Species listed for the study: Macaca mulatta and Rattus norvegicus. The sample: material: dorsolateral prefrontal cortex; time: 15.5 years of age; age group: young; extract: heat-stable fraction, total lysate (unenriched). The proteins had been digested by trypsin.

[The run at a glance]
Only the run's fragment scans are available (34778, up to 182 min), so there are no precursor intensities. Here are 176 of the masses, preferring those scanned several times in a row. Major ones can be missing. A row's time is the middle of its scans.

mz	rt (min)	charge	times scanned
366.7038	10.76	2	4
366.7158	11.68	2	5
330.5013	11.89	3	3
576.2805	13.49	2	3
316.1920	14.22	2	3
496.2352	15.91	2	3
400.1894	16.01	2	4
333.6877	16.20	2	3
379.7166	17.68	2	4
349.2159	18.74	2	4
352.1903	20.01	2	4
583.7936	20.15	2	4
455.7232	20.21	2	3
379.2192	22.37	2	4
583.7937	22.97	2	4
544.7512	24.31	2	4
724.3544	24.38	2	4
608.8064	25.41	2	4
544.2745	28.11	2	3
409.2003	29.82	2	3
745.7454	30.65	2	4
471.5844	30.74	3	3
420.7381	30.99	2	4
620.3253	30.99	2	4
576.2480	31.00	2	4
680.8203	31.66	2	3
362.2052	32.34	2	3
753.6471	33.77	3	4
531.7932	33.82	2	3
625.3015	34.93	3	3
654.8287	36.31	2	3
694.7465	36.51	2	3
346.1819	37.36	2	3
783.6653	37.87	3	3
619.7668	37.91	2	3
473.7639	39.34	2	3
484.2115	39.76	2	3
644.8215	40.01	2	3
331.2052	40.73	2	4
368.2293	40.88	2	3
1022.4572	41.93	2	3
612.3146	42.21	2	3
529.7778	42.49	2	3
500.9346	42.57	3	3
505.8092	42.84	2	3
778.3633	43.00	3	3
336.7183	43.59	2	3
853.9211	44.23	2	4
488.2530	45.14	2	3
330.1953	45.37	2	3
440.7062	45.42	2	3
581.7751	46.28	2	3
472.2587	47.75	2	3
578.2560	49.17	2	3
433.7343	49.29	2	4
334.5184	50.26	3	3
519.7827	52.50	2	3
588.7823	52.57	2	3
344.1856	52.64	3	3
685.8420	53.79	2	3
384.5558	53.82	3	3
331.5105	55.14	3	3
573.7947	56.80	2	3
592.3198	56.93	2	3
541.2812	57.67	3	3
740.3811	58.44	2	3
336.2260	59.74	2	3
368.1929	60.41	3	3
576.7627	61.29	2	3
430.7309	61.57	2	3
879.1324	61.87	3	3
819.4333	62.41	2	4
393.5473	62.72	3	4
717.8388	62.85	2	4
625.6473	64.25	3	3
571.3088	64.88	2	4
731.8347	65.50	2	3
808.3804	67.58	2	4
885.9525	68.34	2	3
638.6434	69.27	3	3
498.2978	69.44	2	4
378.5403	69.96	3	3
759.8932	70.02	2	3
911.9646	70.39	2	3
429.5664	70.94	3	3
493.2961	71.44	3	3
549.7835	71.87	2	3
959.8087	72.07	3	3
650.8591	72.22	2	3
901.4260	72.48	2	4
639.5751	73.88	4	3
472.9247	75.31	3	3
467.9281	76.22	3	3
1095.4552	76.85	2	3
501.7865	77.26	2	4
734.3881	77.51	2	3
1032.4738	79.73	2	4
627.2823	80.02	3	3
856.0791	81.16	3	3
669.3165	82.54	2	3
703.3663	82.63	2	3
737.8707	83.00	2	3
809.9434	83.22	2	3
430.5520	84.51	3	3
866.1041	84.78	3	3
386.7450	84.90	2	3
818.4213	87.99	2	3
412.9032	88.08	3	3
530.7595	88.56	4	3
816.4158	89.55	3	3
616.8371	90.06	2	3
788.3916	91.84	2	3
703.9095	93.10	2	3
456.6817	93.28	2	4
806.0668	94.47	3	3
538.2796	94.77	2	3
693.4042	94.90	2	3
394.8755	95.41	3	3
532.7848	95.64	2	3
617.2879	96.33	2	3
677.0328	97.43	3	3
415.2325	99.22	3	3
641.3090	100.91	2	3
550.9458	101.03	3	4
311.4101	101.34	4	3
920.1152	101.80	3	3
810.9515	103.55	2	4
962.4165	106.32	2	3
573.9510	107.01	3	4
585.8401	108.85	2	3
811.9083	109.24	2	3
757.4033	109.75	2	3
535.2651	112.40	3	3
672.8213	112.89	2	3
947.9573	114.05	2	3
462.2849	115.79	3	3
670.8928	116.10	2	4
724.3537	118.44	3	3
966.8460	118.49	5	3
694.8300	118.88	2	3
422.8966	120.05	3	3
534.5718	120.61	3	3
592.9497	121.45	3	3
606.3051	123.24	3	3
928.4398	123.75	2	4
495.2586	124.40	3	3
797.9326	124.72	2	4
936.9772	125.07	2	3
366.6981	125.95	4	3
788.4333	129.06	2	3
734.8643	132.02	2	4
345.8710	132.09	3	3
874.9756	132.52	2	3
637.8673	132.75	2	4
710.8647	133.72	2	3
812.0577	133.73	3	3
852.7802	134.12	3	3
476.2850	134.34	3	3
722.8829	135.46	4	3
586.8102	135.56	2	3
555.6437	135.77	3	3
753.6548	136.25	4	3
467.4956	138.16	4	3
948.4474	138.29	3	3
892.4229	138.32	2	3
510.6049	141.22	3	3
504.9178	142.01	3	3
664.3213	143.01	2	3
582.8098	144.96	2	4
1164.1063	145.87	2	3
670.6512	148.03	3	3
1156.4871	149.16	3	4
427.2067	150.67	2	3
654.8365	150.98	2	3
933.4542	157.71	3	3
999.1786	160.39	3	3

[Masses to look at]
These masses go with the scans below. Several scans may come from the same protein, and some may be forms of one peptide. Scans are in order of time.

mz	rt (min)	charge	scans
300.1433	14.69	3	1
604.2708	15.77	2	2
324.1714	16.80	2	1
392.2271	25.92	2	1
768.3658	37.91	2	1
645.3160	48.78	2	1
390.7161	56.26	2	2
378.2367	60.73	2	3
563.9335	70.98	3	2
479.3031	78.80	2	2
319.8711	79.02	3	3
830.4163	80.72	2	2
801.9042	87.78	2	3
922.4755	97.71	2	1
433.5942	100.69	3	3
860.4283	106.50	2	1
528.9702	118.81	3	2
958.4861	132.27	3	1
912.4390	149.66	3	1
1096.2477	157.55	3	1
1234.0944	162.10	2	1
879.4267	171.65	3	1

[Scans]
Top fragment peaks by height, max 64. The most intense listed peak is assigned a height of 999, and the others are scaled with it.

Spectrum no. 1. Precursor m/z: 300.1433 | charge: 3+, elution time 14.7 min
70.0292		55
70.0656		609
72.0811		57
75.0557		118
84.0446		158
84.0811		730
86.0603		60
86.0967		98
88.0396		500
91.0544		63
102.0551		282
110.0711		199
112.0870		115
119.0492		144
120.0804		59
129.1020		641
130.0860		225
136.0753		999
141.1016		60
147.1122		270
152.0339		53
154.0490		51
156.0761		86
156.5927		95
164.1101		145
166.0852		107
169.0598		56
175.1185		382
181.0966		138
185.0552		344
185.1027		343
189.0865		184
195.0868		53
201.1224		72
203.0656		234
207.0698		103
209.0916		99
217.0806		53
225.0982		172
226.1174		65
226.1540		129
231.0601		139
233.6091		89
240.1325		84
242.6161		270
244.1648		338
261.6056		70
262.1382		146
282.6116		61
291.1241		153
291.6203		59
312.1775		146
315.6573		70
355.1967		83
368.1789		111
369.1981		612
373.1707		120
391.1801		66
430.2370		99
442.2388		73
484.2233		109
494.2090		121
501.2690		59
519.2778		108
Peptide matches:
1. YSEKEDK: 99%
Annotation: 136.0753 -> imm(Y); 84.0811 -> imm(K-17); 129.1020 -> y1-18; 88.0396 -> imm(D); 102.0551 -> imm(E); 147.1122 -> y1; 130.0860 -> y1-17; 84.0446 -> imm(E-18); 262.1382 -> y2; 373.1707 -> y3-18; 368.1789 -> y6^2; 519.2778 -> y4; 315.6573 -> y5-18^2; 391.1801 -> y3; 501.2690 -> y4-18

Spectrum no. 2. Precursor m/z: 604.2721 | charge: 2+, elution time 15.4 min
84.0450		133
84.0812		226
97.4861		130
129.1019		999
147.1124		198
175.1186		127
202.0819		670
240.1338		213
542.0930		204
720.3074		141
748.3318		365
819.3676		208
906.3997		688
Peptide matches:
1. SNVSANNNSGSR as its M+1 isotope: 85%
Annotation: 906.3997 -> y9; 202.0819 -> b2; 748.3318 -> y7; 819.3676 -> y8; 175.1186 -> y1

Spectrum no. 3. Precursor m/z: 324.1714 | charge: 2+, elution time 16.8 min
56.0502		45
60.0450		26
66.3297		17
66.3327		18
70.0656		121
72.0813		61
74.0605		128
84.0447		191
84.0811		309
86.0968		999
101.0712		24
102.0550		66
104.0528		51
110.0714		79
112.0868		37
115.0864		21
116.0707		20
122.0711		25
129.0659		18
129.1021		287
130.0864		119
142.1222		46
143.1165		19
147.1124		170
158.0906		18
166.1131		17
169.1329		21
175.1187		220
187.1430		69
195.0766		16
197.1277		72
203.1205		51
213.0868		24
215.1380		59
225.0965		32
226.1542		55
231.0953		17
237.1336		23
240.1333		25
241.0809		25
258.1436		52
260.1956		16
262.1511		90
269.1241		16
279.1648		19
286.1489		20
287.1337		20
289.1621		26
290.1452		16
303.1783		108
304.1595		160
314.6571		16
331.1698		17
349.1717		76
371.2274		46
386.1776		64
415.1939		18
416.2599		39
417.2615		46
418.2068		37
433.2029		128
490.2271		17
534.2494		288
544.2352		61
Peptide matches: unassigned

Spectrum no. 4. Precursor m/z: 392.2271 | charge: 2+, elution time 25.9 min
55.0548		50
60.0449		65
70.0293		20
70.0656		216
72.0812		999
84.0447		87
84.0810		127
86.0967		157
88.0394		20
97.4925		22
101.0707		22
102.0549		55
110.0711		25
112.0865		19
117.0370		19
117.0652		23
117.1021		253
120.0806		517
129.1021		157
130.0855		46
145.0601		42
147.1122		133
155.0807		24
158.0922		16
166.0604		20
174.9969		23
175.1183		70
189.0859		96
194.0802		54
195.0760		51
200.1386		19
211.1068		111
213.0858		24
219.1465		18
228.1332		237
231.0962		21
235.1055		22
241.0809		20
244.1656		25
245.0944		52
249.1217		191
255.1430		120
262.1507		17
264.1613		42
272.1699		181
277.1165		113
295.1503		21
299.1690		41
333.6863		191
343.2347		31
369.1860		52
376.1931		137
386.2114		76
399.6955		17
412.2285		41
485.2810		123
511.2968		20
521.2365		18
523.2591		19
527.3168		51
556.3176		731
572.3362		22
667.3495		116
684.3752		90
Peptide matches:
1. VQAVNPR: 99%
Annotation: 72.0812 -> imm(V); 556.3176 -> y5; 228.1332 -> b2; 70.0656 -> imm(P); 272.1699 -> y2; 485.2810 -> y4; 255.1430 -> y2-17; 667.3495 -> y6-17; 211.1068 -> b2-17; 684.3752 -> y6; 84.0447 -> imm(Q-17); 386.2114 -> y3; 175.1183 -> y1; 369.1860 -> y3-17; 299.1690 -> b3; 101.0707 -> imm(Q); 112.0865 -> imm(R-17); 200.1386 -> a2; 158.0922 -> y1-17

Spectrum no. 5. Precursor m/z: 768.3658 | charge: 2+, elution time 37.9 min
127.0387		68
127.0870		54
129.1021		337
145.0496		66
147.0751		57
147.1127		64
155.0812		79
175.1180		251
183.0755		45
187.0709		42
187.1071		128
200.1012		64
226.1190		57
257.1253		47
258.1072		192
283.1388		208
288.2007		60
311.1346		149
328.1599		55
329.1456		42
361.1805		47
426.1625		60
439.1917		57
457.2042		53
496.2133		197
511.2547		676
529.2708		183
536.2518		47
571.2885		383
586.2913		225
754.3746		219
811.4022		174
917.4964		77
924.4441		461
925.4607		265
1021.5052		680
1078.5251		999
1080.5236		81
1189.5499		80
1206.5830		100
Peptide matches: no confident match

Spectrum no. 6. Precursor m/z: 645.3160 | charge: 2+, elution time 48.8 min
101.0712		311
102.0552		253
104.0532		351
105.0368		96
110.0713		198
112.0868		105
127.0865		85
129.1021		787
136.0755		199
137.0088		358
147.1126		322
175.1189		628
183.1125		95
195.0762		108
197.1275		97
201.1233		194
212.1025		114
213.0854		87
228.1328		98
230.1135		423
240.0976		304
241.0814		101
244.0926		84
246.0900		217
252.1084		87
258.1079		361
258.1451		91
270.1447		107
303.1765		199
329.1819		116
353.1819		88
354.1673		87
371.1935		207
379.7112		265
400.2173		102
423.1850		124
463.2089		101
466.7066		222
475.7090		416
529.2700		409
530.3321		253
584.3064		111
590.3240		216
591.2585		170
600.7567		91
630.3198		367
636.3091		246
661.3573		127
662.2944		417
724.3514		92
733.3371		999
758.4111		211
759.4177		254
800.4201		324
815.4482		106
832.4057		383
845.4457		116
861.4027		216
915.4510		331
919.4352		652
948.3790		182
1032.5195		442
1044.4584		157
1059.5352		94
Peptide matches:
1. QELSVAAQGAC[Carbamidomethyl]R: 99%
Annotation: 733.3371 -> y7; 919.4352 -> y9; 175.1189 -> y1; 1032.5195 -> y10; 230.1135 -> a2; 662.2944 -> y6; 832.4057 -> y8; 258.1079 -> b2; 101.0712 -> a1; 240.0976 -> b2-18; 102.0552 -> imm(E); 636.3091 -> prec-18^2; 371.1935 -> b3; 591.2585 -> y5; 329.1819 -> internal SVAA; 112.0868 -> imm(R-17); 241.0814 -> b2-17; 463.2089 -> y4; 258.1451 -> internal SVA; 353.1819 -> b3-18; 354.1673 -> b3-17

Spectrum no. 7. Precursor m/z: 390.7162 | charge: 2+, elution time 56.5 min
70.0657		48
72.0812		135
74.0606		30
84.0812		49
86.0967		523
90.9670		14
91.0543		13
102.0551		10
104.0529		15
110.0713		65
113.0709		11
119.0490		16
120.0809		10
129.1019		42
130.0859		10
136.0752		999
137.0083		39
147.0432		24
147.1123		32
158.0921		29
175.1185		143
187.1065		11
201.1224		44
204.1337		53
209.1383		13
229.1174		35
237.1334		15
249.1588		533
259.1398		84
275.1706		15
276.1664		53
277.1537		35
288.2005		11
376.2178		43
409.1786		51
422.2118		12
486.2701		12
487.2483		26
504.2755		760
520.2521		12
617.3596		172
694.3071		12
Peptide matches: none found

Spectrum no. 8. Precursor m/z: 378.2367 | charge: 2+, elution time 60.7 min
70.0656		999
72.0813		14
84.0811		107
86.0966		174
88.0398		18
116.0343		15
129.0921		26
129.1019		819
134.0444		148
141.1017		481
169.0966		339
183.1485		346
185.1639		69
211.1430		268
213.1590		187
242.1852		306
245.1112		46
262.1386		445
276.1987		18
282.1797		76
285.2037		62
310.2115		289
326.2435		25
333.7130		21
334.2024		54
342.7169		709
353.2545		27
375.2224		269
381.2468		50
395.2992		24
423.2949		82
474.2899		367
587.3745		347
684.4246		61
Peptide matches:
1. APLVLKD: 99%
Annotation: 70.0656 -> imm(P); 342.7169 -> y6^2; 141.1017 -> a2; 262.1386 -> y2; 474.2899 -> y4; 587.3745 -> y5; 183.1485 -> internal PL-28; 169.0966 -> b2; 242.1852 -> internal LK; 310.2115 -> internal PLV; 375.2224 -> y3; 211.1430 -> internal PL; 213.1590 -> internal LV; 86.0966 -> imm(L/I); 134.0444 -> y1; 84.0811 -> imm(K-17); 423.2949 -> internal PLVL; 282.1797 -> b3; 185.1639 -> internal LV-28; 684.4246 -> y6; 334.2024 -> y6-17^2; 381.2468 -> b4; 245.1112 -> y2-17; 353.2545 -> a4; 326.2435 -> internal LVL; 333.7130 -> y6-18^2; 88.0398 -> imm(D); 116.0343 -> y1-18; 72.0813 -> imm(V)

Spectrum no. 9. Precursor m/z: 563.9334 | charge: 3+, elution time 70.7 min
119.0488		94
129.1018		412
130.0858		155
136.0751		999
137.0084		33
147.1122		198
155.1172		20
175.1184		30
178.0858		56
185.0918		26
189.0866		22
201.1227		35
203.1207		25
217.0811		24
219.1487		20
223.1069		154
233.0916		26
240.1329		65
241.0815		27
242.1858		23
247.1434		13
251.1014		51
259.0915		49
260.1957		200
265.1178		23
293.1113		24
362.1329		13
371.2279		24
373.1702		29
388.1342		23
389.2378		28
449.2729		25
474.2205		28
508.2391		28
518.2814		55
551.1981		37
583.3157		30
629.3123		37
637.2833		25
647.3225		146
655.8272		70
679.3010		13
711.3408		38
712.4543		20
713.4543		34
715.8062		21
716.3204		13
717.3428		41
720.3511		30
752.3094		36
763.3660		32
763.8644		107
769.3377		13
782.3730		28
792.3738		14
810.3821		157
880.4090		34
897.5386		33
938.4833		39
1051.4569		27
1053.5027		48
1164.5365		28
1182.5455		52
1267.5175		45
Against scan 1, this peptide measures about 791.37 Da heavier. Recurring here: that scan's y1. Shifted by that mass, divided by the ion's charge: scan 1's y2 to 1053.5027 (y8 here), y3 to 1182.5455 (y9 here), y6^2 to 763.8644 (y12^2 here).
Peptide matches:
1. YSEKEDKYEEEIK: 99%
Annotation: 136.0751 -> imm(Y); 129.1018 -> y1-18; 260.1957 -> y2; 147.1122 -> y1; 810.3821 -> y6; 130.0858 -> y1-17; 223.1069 -> a2; 647.3225 -> y5; 763.8644 -> y12^2; 655.8272 -> y10^2; 518.2814 -> y4; 1182.5455 -> y9; 251.1014 -> b2; 259.0915 -> internal EE; 1053.5027 -> y8; 938.4833 -> y7; 711.3408 -> y11-18^2; 629.3123 -> y5-18; 551.1981 -> internal YEEE; 752.3094 -> b6; 880.4090 -> b7; 720.3511 -> y11^2; 373.1702 -> internal KED; 474.2205 -> internal SEKE; 508.2391 -> b4; 1164.5365 -> y9-18; 389.2378 -> y3; 241.0815 -> internal EE-18; 233.0916 -> b2-18; 637.2833 -> b5; 293.1113 -> internal YE; 217.0811 -> internal SE; 371.2279 -> y3-18; 388.1342 -> internal EEE; 265.1178 -> internal YE-28; 242.1858 -> y2-18; 189.0866 -> internal SE-28; 715.8062 -> b11^2; 792.3738 -> y6-18; 362.1329 -> b3-18

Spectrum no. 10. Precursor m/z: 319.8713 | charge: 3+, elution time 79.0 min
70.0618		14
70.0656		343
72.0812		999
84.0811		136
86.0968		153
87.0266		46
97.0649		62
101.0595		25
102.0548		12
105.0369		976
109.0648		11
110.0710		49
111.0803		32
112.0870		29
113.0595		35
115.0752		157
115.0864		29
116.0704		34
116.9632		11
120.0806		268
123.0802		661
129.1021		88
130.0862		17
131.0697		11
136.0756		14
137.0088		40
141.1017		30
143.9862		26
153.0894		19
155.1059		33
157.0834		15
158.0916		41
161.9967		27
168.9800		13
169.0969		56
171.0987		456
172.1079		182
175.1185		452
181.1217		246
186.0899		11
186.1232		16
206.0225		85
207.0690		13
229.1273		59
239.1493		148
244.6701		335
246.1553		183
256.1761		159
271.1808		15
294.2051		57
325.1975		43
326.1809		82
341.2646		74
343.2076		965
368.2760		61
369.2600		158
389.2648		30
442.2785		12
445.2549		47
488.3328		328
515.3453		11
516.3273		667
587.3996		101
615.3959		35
Peptide matches:
1. VRIFVPAR: 99%
Annotation: 72.0812 -> imm(V); 343.2076 -> y3; 516.3273 -> b4; 175.1185 -> y1; 70.0656 -> imm(P); 488.3328 -> a4; 120.0806 -> b2-17^2; 246.1553 -> y2; 172.1079 -> y3^2; 256.1761 -> b2; 369.2600 -> b3; 86.0968 -> imm(L/I); 239.1493 -> b2-17; 587.3996 -> a5; 326.1809 -> y3-17; 341.2646 -> a3; 229.1273 -> y2-17; 169.0969 -> internal PA; 325.1975 -> y3-18; 158.0916 -> y1-17; 615.3959 -> b5; 141.1017 -> internal PA-28; 112.0870 -> imm(R-17); 442.2785 -> y4

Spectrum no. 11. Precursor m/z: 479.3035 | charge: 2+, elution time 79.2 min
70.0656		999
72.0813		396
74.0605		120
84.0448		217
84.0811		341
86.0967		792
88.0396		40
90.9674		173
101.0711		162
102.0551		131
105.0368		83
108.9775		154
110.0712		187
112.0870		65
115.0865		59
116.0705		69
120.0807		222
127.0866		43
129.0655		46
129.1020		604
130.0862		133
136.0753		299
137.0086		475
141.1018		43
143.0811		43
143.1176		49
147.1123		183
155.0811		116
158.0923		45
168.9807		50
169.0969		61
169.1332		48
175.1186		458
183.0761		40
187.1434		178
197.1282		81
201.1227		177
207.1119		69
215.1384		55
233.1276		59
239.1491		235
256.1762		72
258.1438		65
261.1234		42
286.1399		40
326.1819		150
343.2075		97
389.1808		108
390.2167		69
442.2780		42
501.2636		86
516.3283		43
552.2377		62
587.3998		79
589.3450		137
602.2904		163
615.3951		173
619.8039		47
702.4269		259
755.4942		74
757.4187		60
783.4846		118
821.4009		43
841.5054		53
Same neutral mass as scan 10, in a different charge state and at about the same time. The peaks in common include scan 10's b2, b4, b5, y1, y3 and y4.
Peptide matches:
1. VRIFVPAR: 99%
Annotation: 70.0656 -> imm(P); 86.0967 -> imm(L/I); 175.1186 -> y1; 72.0813 -> imm(V); 702.4269 -> y6; 239.1491 -> b2-17; 120.0807 -> imm(F); 615.3951 -> b5; 326.1819 -> y3-17; 589.3450 -> y5; 783.4846 -> b7; 343.2075 -> y3; 197.1282 -> internal VP; 587.3998 -> a5; 755.4942 -> a7; 256.1762 -> b2; 112.0870 -> imm(R-17); 169.0969 -> internal PA; 841.5054 -> y7-17; 169.1332 -> internal VP-28; 158.0923 -> y1-17; 141.1018 -> internal PA-28; 516.3283 -> b4; 442.2780 -> y4

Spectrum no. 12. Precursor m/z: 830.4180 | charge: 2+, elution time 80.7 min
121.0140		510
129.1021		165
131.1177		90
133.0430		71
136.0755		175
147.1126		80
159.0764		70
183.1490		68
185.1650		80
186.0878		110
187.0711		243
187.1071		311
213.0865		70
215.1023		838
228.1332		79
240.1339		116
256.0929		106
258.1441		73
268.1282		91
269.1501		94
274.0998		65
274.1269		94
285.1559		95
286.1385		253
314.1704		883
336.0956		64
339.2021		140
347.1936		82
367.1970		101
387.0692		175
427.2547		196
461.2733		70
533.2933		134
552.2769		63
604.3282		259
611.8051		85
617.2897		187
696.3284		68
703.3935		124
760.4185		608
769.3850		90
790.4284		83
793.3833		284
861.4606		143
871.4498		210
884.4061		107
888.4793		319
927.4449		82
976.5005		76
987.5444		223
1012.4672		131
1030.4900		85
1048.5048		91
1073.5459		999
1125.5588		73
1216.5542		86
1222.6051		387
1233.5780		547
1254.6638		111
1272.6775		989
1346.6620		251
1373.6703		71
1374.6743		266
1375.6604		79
Peptide matches:
1. DVVIC[Carbamidomethyl]PDASLEDAKK: 99%
Annotation: 1073.5459 -> y10; 314.1704 -> b3; 215.1023 -> b2; 1233.5780 -> y11; 187.1071 -> a2; 1346.6620 -> y12; 427.2547 -> b4; 617.2897 -> y11^2; 129.1021 -> y1-18; 861.4606 -> y8; 703.3935 -> y6; 1216.5542 -> y11-17; 790.4284 -> y7; 147.1126 -> y1; 976.5005 -> y9; 133.0430 -> imm(C(cam)); 461.2733 -> y4

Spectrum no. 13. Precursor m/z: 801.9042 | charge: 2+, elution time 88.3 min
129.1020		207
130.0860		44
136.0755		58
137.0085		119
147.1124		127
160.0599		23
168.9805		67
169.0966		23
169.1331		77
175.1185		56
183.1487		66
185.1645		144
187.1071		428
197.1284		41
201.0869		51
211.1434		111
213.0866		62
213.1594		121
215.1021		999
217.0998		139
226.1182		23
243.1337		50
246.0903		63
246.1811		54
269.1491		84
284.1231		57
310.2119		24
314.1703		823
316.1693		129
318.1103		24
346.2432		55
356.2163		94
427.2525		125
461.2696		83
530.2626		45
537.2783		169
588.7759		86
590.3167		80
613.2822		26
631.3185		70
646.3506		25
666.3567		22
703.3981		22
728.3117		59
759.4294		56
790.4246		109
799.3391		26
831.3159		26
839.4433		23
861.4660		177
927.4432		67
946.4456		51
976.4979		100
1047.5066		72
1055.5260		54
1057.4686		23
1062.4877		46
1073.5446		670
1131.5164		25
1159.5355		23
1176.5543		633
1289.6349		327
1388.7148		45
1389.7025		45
Against scan 12, the neutral mass is about 57.03 Da lighter. Shared peaks include that scan's b4, y1, y4, y6, y7, y8, y9 and y10. Shifted by that mass, divided by the ion's charge: scan 12's y11 to 1176.5543, y11^2 to 588.7759, y12 to 1289.6349.
Peptide matches:
1. DVVICPDASLEDAKK: 99%
Annotation: 215.1021 -> b2; 314.1703 -> b3; 1073.5446 -> y10; 1176.5543 -> y11; 187.1071 -> a2; 1289.6349 -> y12; 129.1020 -> y1-18; 861.4660 -> y8; 537.2783 -> y10^2; 185.1645 -> internal VI-28; 217.0998 -> internal IC; 316.1693 -> internal VIC; 147.1124 -> y1; 427.2525 -> b4; 213.1594 -> internal VI; 790.4246 -> y7; 976.4979 -> y9; 588.7759 -> y11^2; 461.2696 -> y4; 590.3167 -> y5; 213.0866 -> internal PD; 284.1231 -> internal PDA; 346.2432 -> y3; 1055.5260 -> y10-18; 243.1337 -> internal LE; 1388.7148 -> y13; 530.2626 -> b5; 130.0860 -> y1-17; 613.2822 -> internal PDASLE; 1159.5355 -> y11-17; 703.3981 -> y6

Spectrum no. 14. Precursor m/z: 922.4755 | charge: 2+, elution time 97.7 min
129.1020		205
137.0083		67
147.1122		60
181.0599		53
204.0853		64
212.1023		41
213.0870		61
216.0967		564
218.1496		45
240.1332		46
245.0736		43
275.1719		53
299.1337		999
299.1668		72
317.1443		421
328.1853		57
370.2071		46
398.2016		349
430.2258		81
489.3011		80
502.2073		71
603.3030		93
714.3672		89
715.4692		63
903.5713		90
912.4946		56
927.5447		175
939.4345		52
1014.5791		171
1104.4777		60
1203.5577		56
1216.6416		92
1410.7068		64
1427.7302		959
Peptide matches:
1. SQTVPNSDSPDLLTLQK as its M+1 isotope: 99%
Annotation: 299.1337 -> b3-18; 1427.7302 -> y13; 216.0967 -> b2; 317.1443 -> b3; 398.2016 -> b4-18; 129.1020 -> y1-18; 927.5447 -> y8; 1014.5791 -> y9; 1216.6416 -> y11; 714.3672 -> y13^2; 489.3011 -> y4; 1410.7068 -> y13-17; 715.4692 -> y6; 213.0870 -> internal PD; 147.1122 -> y1; 275.1719 -> y2; 212.1023 -> internal PN

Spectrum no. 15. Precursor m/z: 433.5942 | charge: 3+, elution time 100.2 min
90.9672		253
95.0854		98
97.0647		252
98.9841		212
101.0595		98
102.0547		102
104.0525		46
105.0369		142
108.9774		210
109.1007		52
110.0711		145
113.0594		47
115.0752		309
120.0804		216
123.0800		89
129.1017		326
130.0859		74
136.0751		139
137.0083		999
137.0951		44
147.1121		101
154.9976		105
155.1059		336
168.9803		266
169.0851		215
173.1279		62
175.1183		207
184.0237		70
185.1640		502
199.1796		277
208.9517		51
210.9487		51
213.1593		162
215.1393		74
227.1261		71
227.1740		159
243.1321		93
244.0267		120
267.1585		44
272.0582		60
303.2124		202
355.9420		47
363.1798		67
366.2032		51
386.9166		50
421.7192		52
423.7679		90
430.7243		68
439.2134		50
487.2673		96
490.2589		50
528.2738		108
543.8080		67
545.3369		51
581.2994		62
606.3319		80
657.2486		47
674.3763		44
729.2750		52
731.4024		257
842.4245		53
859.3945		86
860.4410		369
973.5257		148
Peptide matches: no confident match

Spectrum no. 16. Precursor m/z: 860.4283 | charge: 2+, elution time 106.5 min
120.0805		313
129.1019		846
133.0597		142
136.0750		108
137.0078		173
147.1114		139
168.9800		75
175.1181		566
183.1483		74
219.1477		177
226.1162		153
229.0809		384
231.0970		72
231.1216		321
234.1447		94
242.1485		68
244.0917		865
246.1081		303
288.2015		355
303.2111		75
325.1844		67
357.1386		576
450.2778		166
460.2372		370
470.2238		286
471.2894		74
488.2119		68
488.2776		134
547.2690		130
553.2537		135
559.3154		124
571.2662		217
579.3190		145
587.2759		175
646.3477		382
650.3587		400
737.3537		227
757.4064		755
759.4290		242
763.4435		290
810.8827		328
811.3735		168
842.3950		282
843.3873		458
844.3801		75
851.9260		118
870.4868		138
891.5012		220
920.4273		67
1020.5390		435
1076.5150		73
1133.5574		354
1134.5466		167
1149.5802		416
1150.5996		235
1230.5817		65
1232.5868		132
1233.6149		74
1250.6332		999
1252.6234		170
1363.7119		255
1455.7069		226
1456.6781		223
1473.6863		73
Peptide matches: no confident match

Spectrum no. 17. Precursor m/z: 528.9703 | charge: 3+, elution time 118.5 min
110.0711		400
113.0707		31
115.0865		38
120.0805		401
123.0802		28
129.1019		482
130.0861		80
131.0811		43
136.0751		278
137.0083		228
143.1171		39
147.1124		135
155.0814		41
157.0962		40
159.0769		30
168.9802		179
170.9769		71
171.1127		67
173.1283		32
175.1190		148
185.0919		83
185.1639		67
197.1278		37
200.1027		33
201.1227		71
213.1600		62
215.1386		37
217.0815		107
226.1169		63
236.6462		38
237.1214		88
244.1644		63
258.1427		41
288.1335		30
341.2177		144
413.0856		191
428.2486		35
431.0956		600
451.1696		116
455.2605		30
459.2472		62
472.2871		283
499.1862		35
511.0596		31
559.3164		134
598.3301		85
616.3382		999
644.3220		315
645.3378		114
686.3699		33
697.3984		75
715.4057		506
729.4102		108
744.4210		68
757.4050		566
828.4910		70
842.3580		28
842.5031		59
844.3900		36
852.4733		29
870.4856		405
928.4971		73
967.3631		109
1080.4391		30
Peptide matches:
1. KGEISELLVGSPSIR: 99%
Annotation: 616.3382 -> y6; 757.4050 -> b7; 715.4057 -> y7; 129.1019 -> internal VG-28; 870.4856 -> b8; 644.3220 -> b6; 472.2871 -> y4; 175.1190 -> y1; 559.3164 -> y5; 729.4102 -> a7; 217.0815 -> internal SE; 598.3301 -> y6-18; 185.0919 -> internal SP; 697.3984 -> y7-18; 201.1227 -> internal IS; 828.4910 -> y8; 185.1639 -> internal LV-28; 213.1600 -> internal LV; 258.1427 -> b5^2; 157.0962 -> internal VG; 236.6462 -> y4^2; 428.2486 -> b4; 173.1283 -> internal IS-28; 455.2605 -> y4-17; 852.4733 -> b8-18

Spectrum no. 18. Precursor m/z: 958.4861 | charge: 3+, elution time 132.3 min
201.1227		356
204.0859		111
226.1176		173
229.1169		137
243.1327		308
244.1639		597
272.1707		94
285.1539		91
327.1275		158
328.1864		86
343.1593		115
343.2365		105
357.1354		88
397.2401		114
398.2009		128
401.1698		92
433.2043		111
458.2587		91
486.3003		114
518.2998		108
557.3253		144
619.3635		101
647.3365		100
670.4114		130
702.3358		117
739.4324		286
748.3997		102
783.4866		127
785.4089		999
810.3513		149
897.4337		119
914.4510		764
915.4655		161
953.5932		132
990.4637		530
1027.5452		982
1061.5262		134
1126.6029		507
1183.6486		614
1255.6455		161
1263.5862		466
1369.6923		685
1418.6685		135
Peptide matches:
1. LGKPQSATDYSDPDNVDDGLLIVDVPK as its M+2 isotope: 90%
Annotation: 1183.6486 -> y11; 244.1639 -> y2; 1263.5862 -> b12; 327.1275 -> internal PDN; 557.3253 -> y5; 1061.5262 -> b10; 953.5932 -> y9; 670.4114 -> y6; 783.4866 -> y7; 897.4337 -> y17-17^2; 343.2365 -> y3; 458.2587 -> y4; 328.1864 -> internal IVD

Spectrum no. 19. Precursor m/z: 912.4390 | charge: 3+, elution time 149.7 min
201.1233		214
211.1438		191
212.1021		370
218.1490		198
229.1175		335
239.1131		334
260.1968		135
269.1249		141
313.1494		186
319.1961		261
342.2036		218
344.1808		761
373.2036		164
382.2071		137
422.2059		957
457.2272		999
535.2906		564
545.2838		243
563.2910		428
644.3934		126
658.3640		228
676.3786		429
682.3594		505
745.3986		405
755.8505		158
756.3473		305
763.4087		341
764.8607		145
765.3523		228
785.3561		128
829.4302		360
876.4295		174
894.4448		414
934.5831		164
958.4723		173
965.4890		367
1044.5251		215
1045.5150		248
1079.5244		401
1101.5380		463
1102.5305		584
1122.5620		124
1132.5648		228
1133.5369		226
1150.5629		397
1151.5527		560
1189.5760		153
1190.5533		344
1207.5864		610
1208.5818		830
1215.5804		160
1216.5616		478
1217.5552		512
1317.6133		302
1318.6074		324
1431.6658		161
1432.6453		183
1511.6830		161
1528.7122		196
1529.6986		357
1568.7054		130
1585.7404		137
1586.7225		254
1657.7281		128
Peptide matches:
1. TGQT[Phospho]TNIEDTAKSFIASETSRIER: 25%
Annotation: 1207.5864 -> b22-18^2; 1216.5616 -> b22^2; 1317.6133 -> y23^2; 269.1249 -> b3-18

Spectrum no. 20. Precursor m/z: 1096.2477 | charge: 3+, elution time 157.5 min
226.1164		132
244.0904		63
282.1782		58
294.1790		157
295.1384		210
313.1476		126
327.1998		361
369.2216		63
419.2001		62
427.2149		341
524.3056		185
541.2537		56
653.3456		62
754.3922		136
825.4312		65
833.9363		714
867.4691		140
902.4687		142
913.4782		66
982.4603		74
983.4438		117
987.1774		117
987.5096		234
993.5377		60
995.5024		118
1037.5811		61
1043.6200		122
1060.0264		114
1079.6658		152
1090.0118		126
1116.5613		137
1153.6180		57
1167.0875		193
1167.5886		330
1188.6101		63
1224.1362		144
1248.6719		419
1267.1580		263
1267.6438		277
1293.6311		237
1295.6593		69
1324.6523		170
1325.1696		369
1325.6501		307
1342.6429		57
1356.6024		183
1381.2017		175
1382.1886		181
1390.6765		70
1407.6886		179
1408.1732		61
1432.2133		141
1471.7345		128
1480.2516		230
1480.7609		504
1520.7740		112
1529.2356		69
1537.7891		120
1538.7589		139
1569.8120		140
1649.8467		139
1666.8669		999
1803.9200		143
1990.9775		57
Peptide matches:
1. IVNPTLDSLTLEWHPPSHPNGILTEYTLK as its M+1 isotope: 99%
Annotation: 1666.8669 -> y15; 833.9363 -> y15^2; 1480.7609 -> y26^2 M+1; 1248.6719 -> y11; 327.1998 -> b3; 427.2149 -> internal PTLD; 1167.5886 -> y20^2 M+1; 1267.1580 -> y22^2; 1480.2516 -> y26^2; 295.1384 -> internal NPT-18; 1167.0875 -> y20^2; 524.3056 -> y4; 1381.2017 -> y24^2; 1324.6523 -> y23^2; 1803.9200 -> y16; 902.4687 -> y16^2; 1569.8120 -> y14; 867.4691 -> y7; 1649.8467 -> y15-17; 1116.5613 -> y19^2; 754.3922 -> y6; 1471.7345 -> y26-17^2; 313.1476 -> internal NPT; 995.5024 -> y17^2; 1060.0264 -> y18^2; 825.4312 -> y15-17^2; 653.3456 -> y5; 419.2001 -> internal HPPS; 1037.5811 -> y9

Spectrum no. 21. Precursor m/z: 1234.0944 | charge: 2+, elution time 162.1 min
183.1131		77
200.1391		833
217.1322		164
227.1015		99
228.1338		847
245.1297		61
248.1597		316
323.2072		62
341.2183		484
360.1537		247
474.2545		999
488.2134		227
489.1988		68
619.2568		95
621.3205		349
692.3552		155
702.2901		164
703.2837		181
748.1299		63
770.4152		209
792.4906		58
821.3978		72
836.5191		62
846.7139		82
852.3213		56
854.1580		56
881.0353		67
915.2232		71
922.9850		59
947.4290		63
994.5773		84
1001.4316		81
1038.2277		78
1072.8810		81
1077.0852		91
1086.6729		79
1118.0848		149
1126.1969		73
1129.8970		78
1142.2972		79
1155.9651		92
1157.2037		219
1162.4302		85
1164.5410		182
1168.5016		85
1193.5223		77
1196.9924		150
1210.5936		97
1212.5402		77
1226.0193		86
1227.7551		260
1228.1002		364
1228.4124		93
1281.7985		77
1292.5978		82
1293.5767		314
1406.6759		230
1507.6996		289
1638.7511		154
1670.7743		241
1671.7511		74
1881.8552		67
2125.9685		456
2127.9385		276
Peptide matches: unassigned

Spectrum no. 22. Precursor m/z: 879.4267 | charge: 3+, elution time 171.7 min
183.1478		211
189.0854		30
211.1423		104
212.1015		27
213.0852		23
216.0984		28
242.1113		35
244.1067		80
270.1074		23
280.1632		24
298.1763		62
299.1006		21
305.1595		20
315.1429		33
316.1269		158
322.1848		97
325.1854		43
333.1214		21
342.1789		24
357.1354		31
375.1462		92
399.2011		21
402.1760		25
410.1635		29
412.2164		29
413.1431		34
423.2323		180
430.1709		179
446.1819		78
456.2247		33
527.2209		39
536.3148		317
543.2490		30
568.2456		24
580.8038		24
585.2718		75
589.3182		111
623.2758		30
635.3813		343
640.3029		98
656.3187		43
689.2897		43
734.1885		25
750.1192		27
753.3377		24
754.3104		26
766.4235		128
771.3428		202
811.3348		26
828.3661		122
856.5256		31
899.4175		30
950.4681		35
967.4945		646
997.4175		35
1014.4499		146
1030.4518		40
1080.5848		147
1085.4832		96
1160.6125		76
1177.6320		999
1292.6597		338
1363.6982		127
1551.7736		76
Peptide matches:
1. WENPLMGWASTADPLSNMVLTFR: 99%
Annotation: 1177.6320 -> y10; 967.4945 -> y8; 635.3813 -> y5; 1292.6597 -> y11; 536.3148 -> y4; 183.1478 -> internal PL-28; 771.3428 -> b6; 423.2323 -> y3; 430.1709 -> b3; 316.1269 -> b2; 1080.5848 -> y9; 1014.4499 -> b8; 766.4235 -> y6; 1363.6982 -> y12; 828.3661 -> b7; 589.3182 -> y10^2; 211.1423 -> internal PL; 640.3029 -> b5; 322.1848 -> y2; 1085.4832 -> b9; 375.1462 -> internal MGW; 244.1067 -> internal GW; 446.1819 -> internal MGWA; 1551.7736 -> y14; 1160.6125 -> y10-17; 298.1763 -> internal PLS; 656.3187 -> internal PLMGWA; 325.1854 -> internal NPL; 527.2209 -> b4; 997.4175 -> b8-17; 950.4681 -> y8-17; 413.1431 -> b3-17; 456.2247 -> internal NPLM; 315.1429 -> internal GWA; 623.2758 -> b5-17; 189.0854 -> internal ST; 412.2164 -> internal PLSN; 212.1015 -> internal NP; 754.3104 -> b6-17; 811.3348 -> b7-17; 402.1760 -> a3; 280.1632 -> internal PLS-18; 753.3377 -> b6-18; 580.8038 -> y10-17^2; 213.0852 -> internal DP; 399.2011 -> internal PLMG; 333.1214 -> internal SNM; 305.1595 -> y2-17

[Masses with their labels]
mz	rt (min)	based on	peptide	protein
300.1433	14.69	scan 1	YSEKEDK	Tpm4
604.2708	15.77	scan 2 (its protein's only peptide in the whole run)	SNVSANNNSGSR as its M+1 isotope	AATK (rests on one peptide)
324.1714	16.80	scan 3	unassigned	-
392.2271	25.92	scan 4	VQAVNPR	NRCAM
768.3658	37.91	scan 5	unassigned	-
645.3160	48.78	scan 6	QELSVAAQGAC[Carbamidomethyl]R	AGRN
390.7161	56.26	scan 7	unassigned	-
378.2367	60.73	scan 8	APLVLKD	PARK7
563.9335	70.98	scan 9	YSEKEDKYEEEIK	Tpm4
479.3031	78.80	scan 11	VRIFVPAR	NADH dehydrogenase [ubiquinone] iron-sulfur protein 4, mitochondrial (A0A8J8XAH3)
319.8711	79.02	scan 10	VRIFVPAR	NADH dehydrogenase [ubiquinone] iron-sulfur protein 4, mitochondrial (A0A8J8XAH3)
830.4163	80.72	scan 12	DVVIC[Carbamidomethyl]PDASLEDAKK	PARK7
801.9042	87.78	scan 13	DVVICPDASLEDAKK	PARK7
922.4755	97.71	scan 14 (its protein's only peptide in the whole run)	SQTVPNSDSPDLLTLQK as its M+1 isotope	CDKL5 (rests on one peptide)
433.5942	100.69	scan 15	unassigned	-
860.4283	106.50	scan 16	unassigned	-
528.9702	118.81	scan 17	KGEISELLVGSPSIR	BSDC1
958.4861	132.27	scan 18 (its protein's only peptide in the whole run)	LGKPQSATDYSDPDNVDDGLLIVDVPK as its M+2 isotope	MIA3 (rests on one peptide)
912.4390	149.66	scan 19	TGQT[Phospho]TNIEDTAKSFIASETSRIER (only a guess)	-
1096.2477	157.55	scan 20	IVNPTLDSLTLEWHPPSHPNGILTEYTLK as its M+1 isotope	NRCAM
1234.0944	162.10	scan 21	unassigned	-
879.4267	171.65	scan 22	WENPLMGWASTADPLSNMVLTFR	NADH dehydrogenase [ubiquinone] iron-sulfur protein 4, mitochondrial (A0A8J8XAH3)

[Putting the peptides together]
- Scans 1 and 9: 2 peptides of Tropomyosin alpha-4 chain (Tpm4, P09495, Rattus norvegicus). These scans cover residues 178-190 of its 248 residues.
- Scans 4 and 20: 2 peptides of Neuronal cell adhesion molecule (NRCAM, F6V7H4). These scans cover residues 960-988 and 1063-1069 of its 1308 residues.
- Scans 8, 12 and 13: 2 peptides of protein deglycase (PARK7, H9FPH1). These scans cover residues 49-63 and 183-189 of its 189 residues.
- Scans 10, 11 and 22: 2 peptides of NADH dehydrogenase [ubiquinone] iron-sulfur protein 4, mitochondrial (EGK_16476, A0A8J8XAH3). These scans cover residues 76-83 and 106-128 of its 174 residues.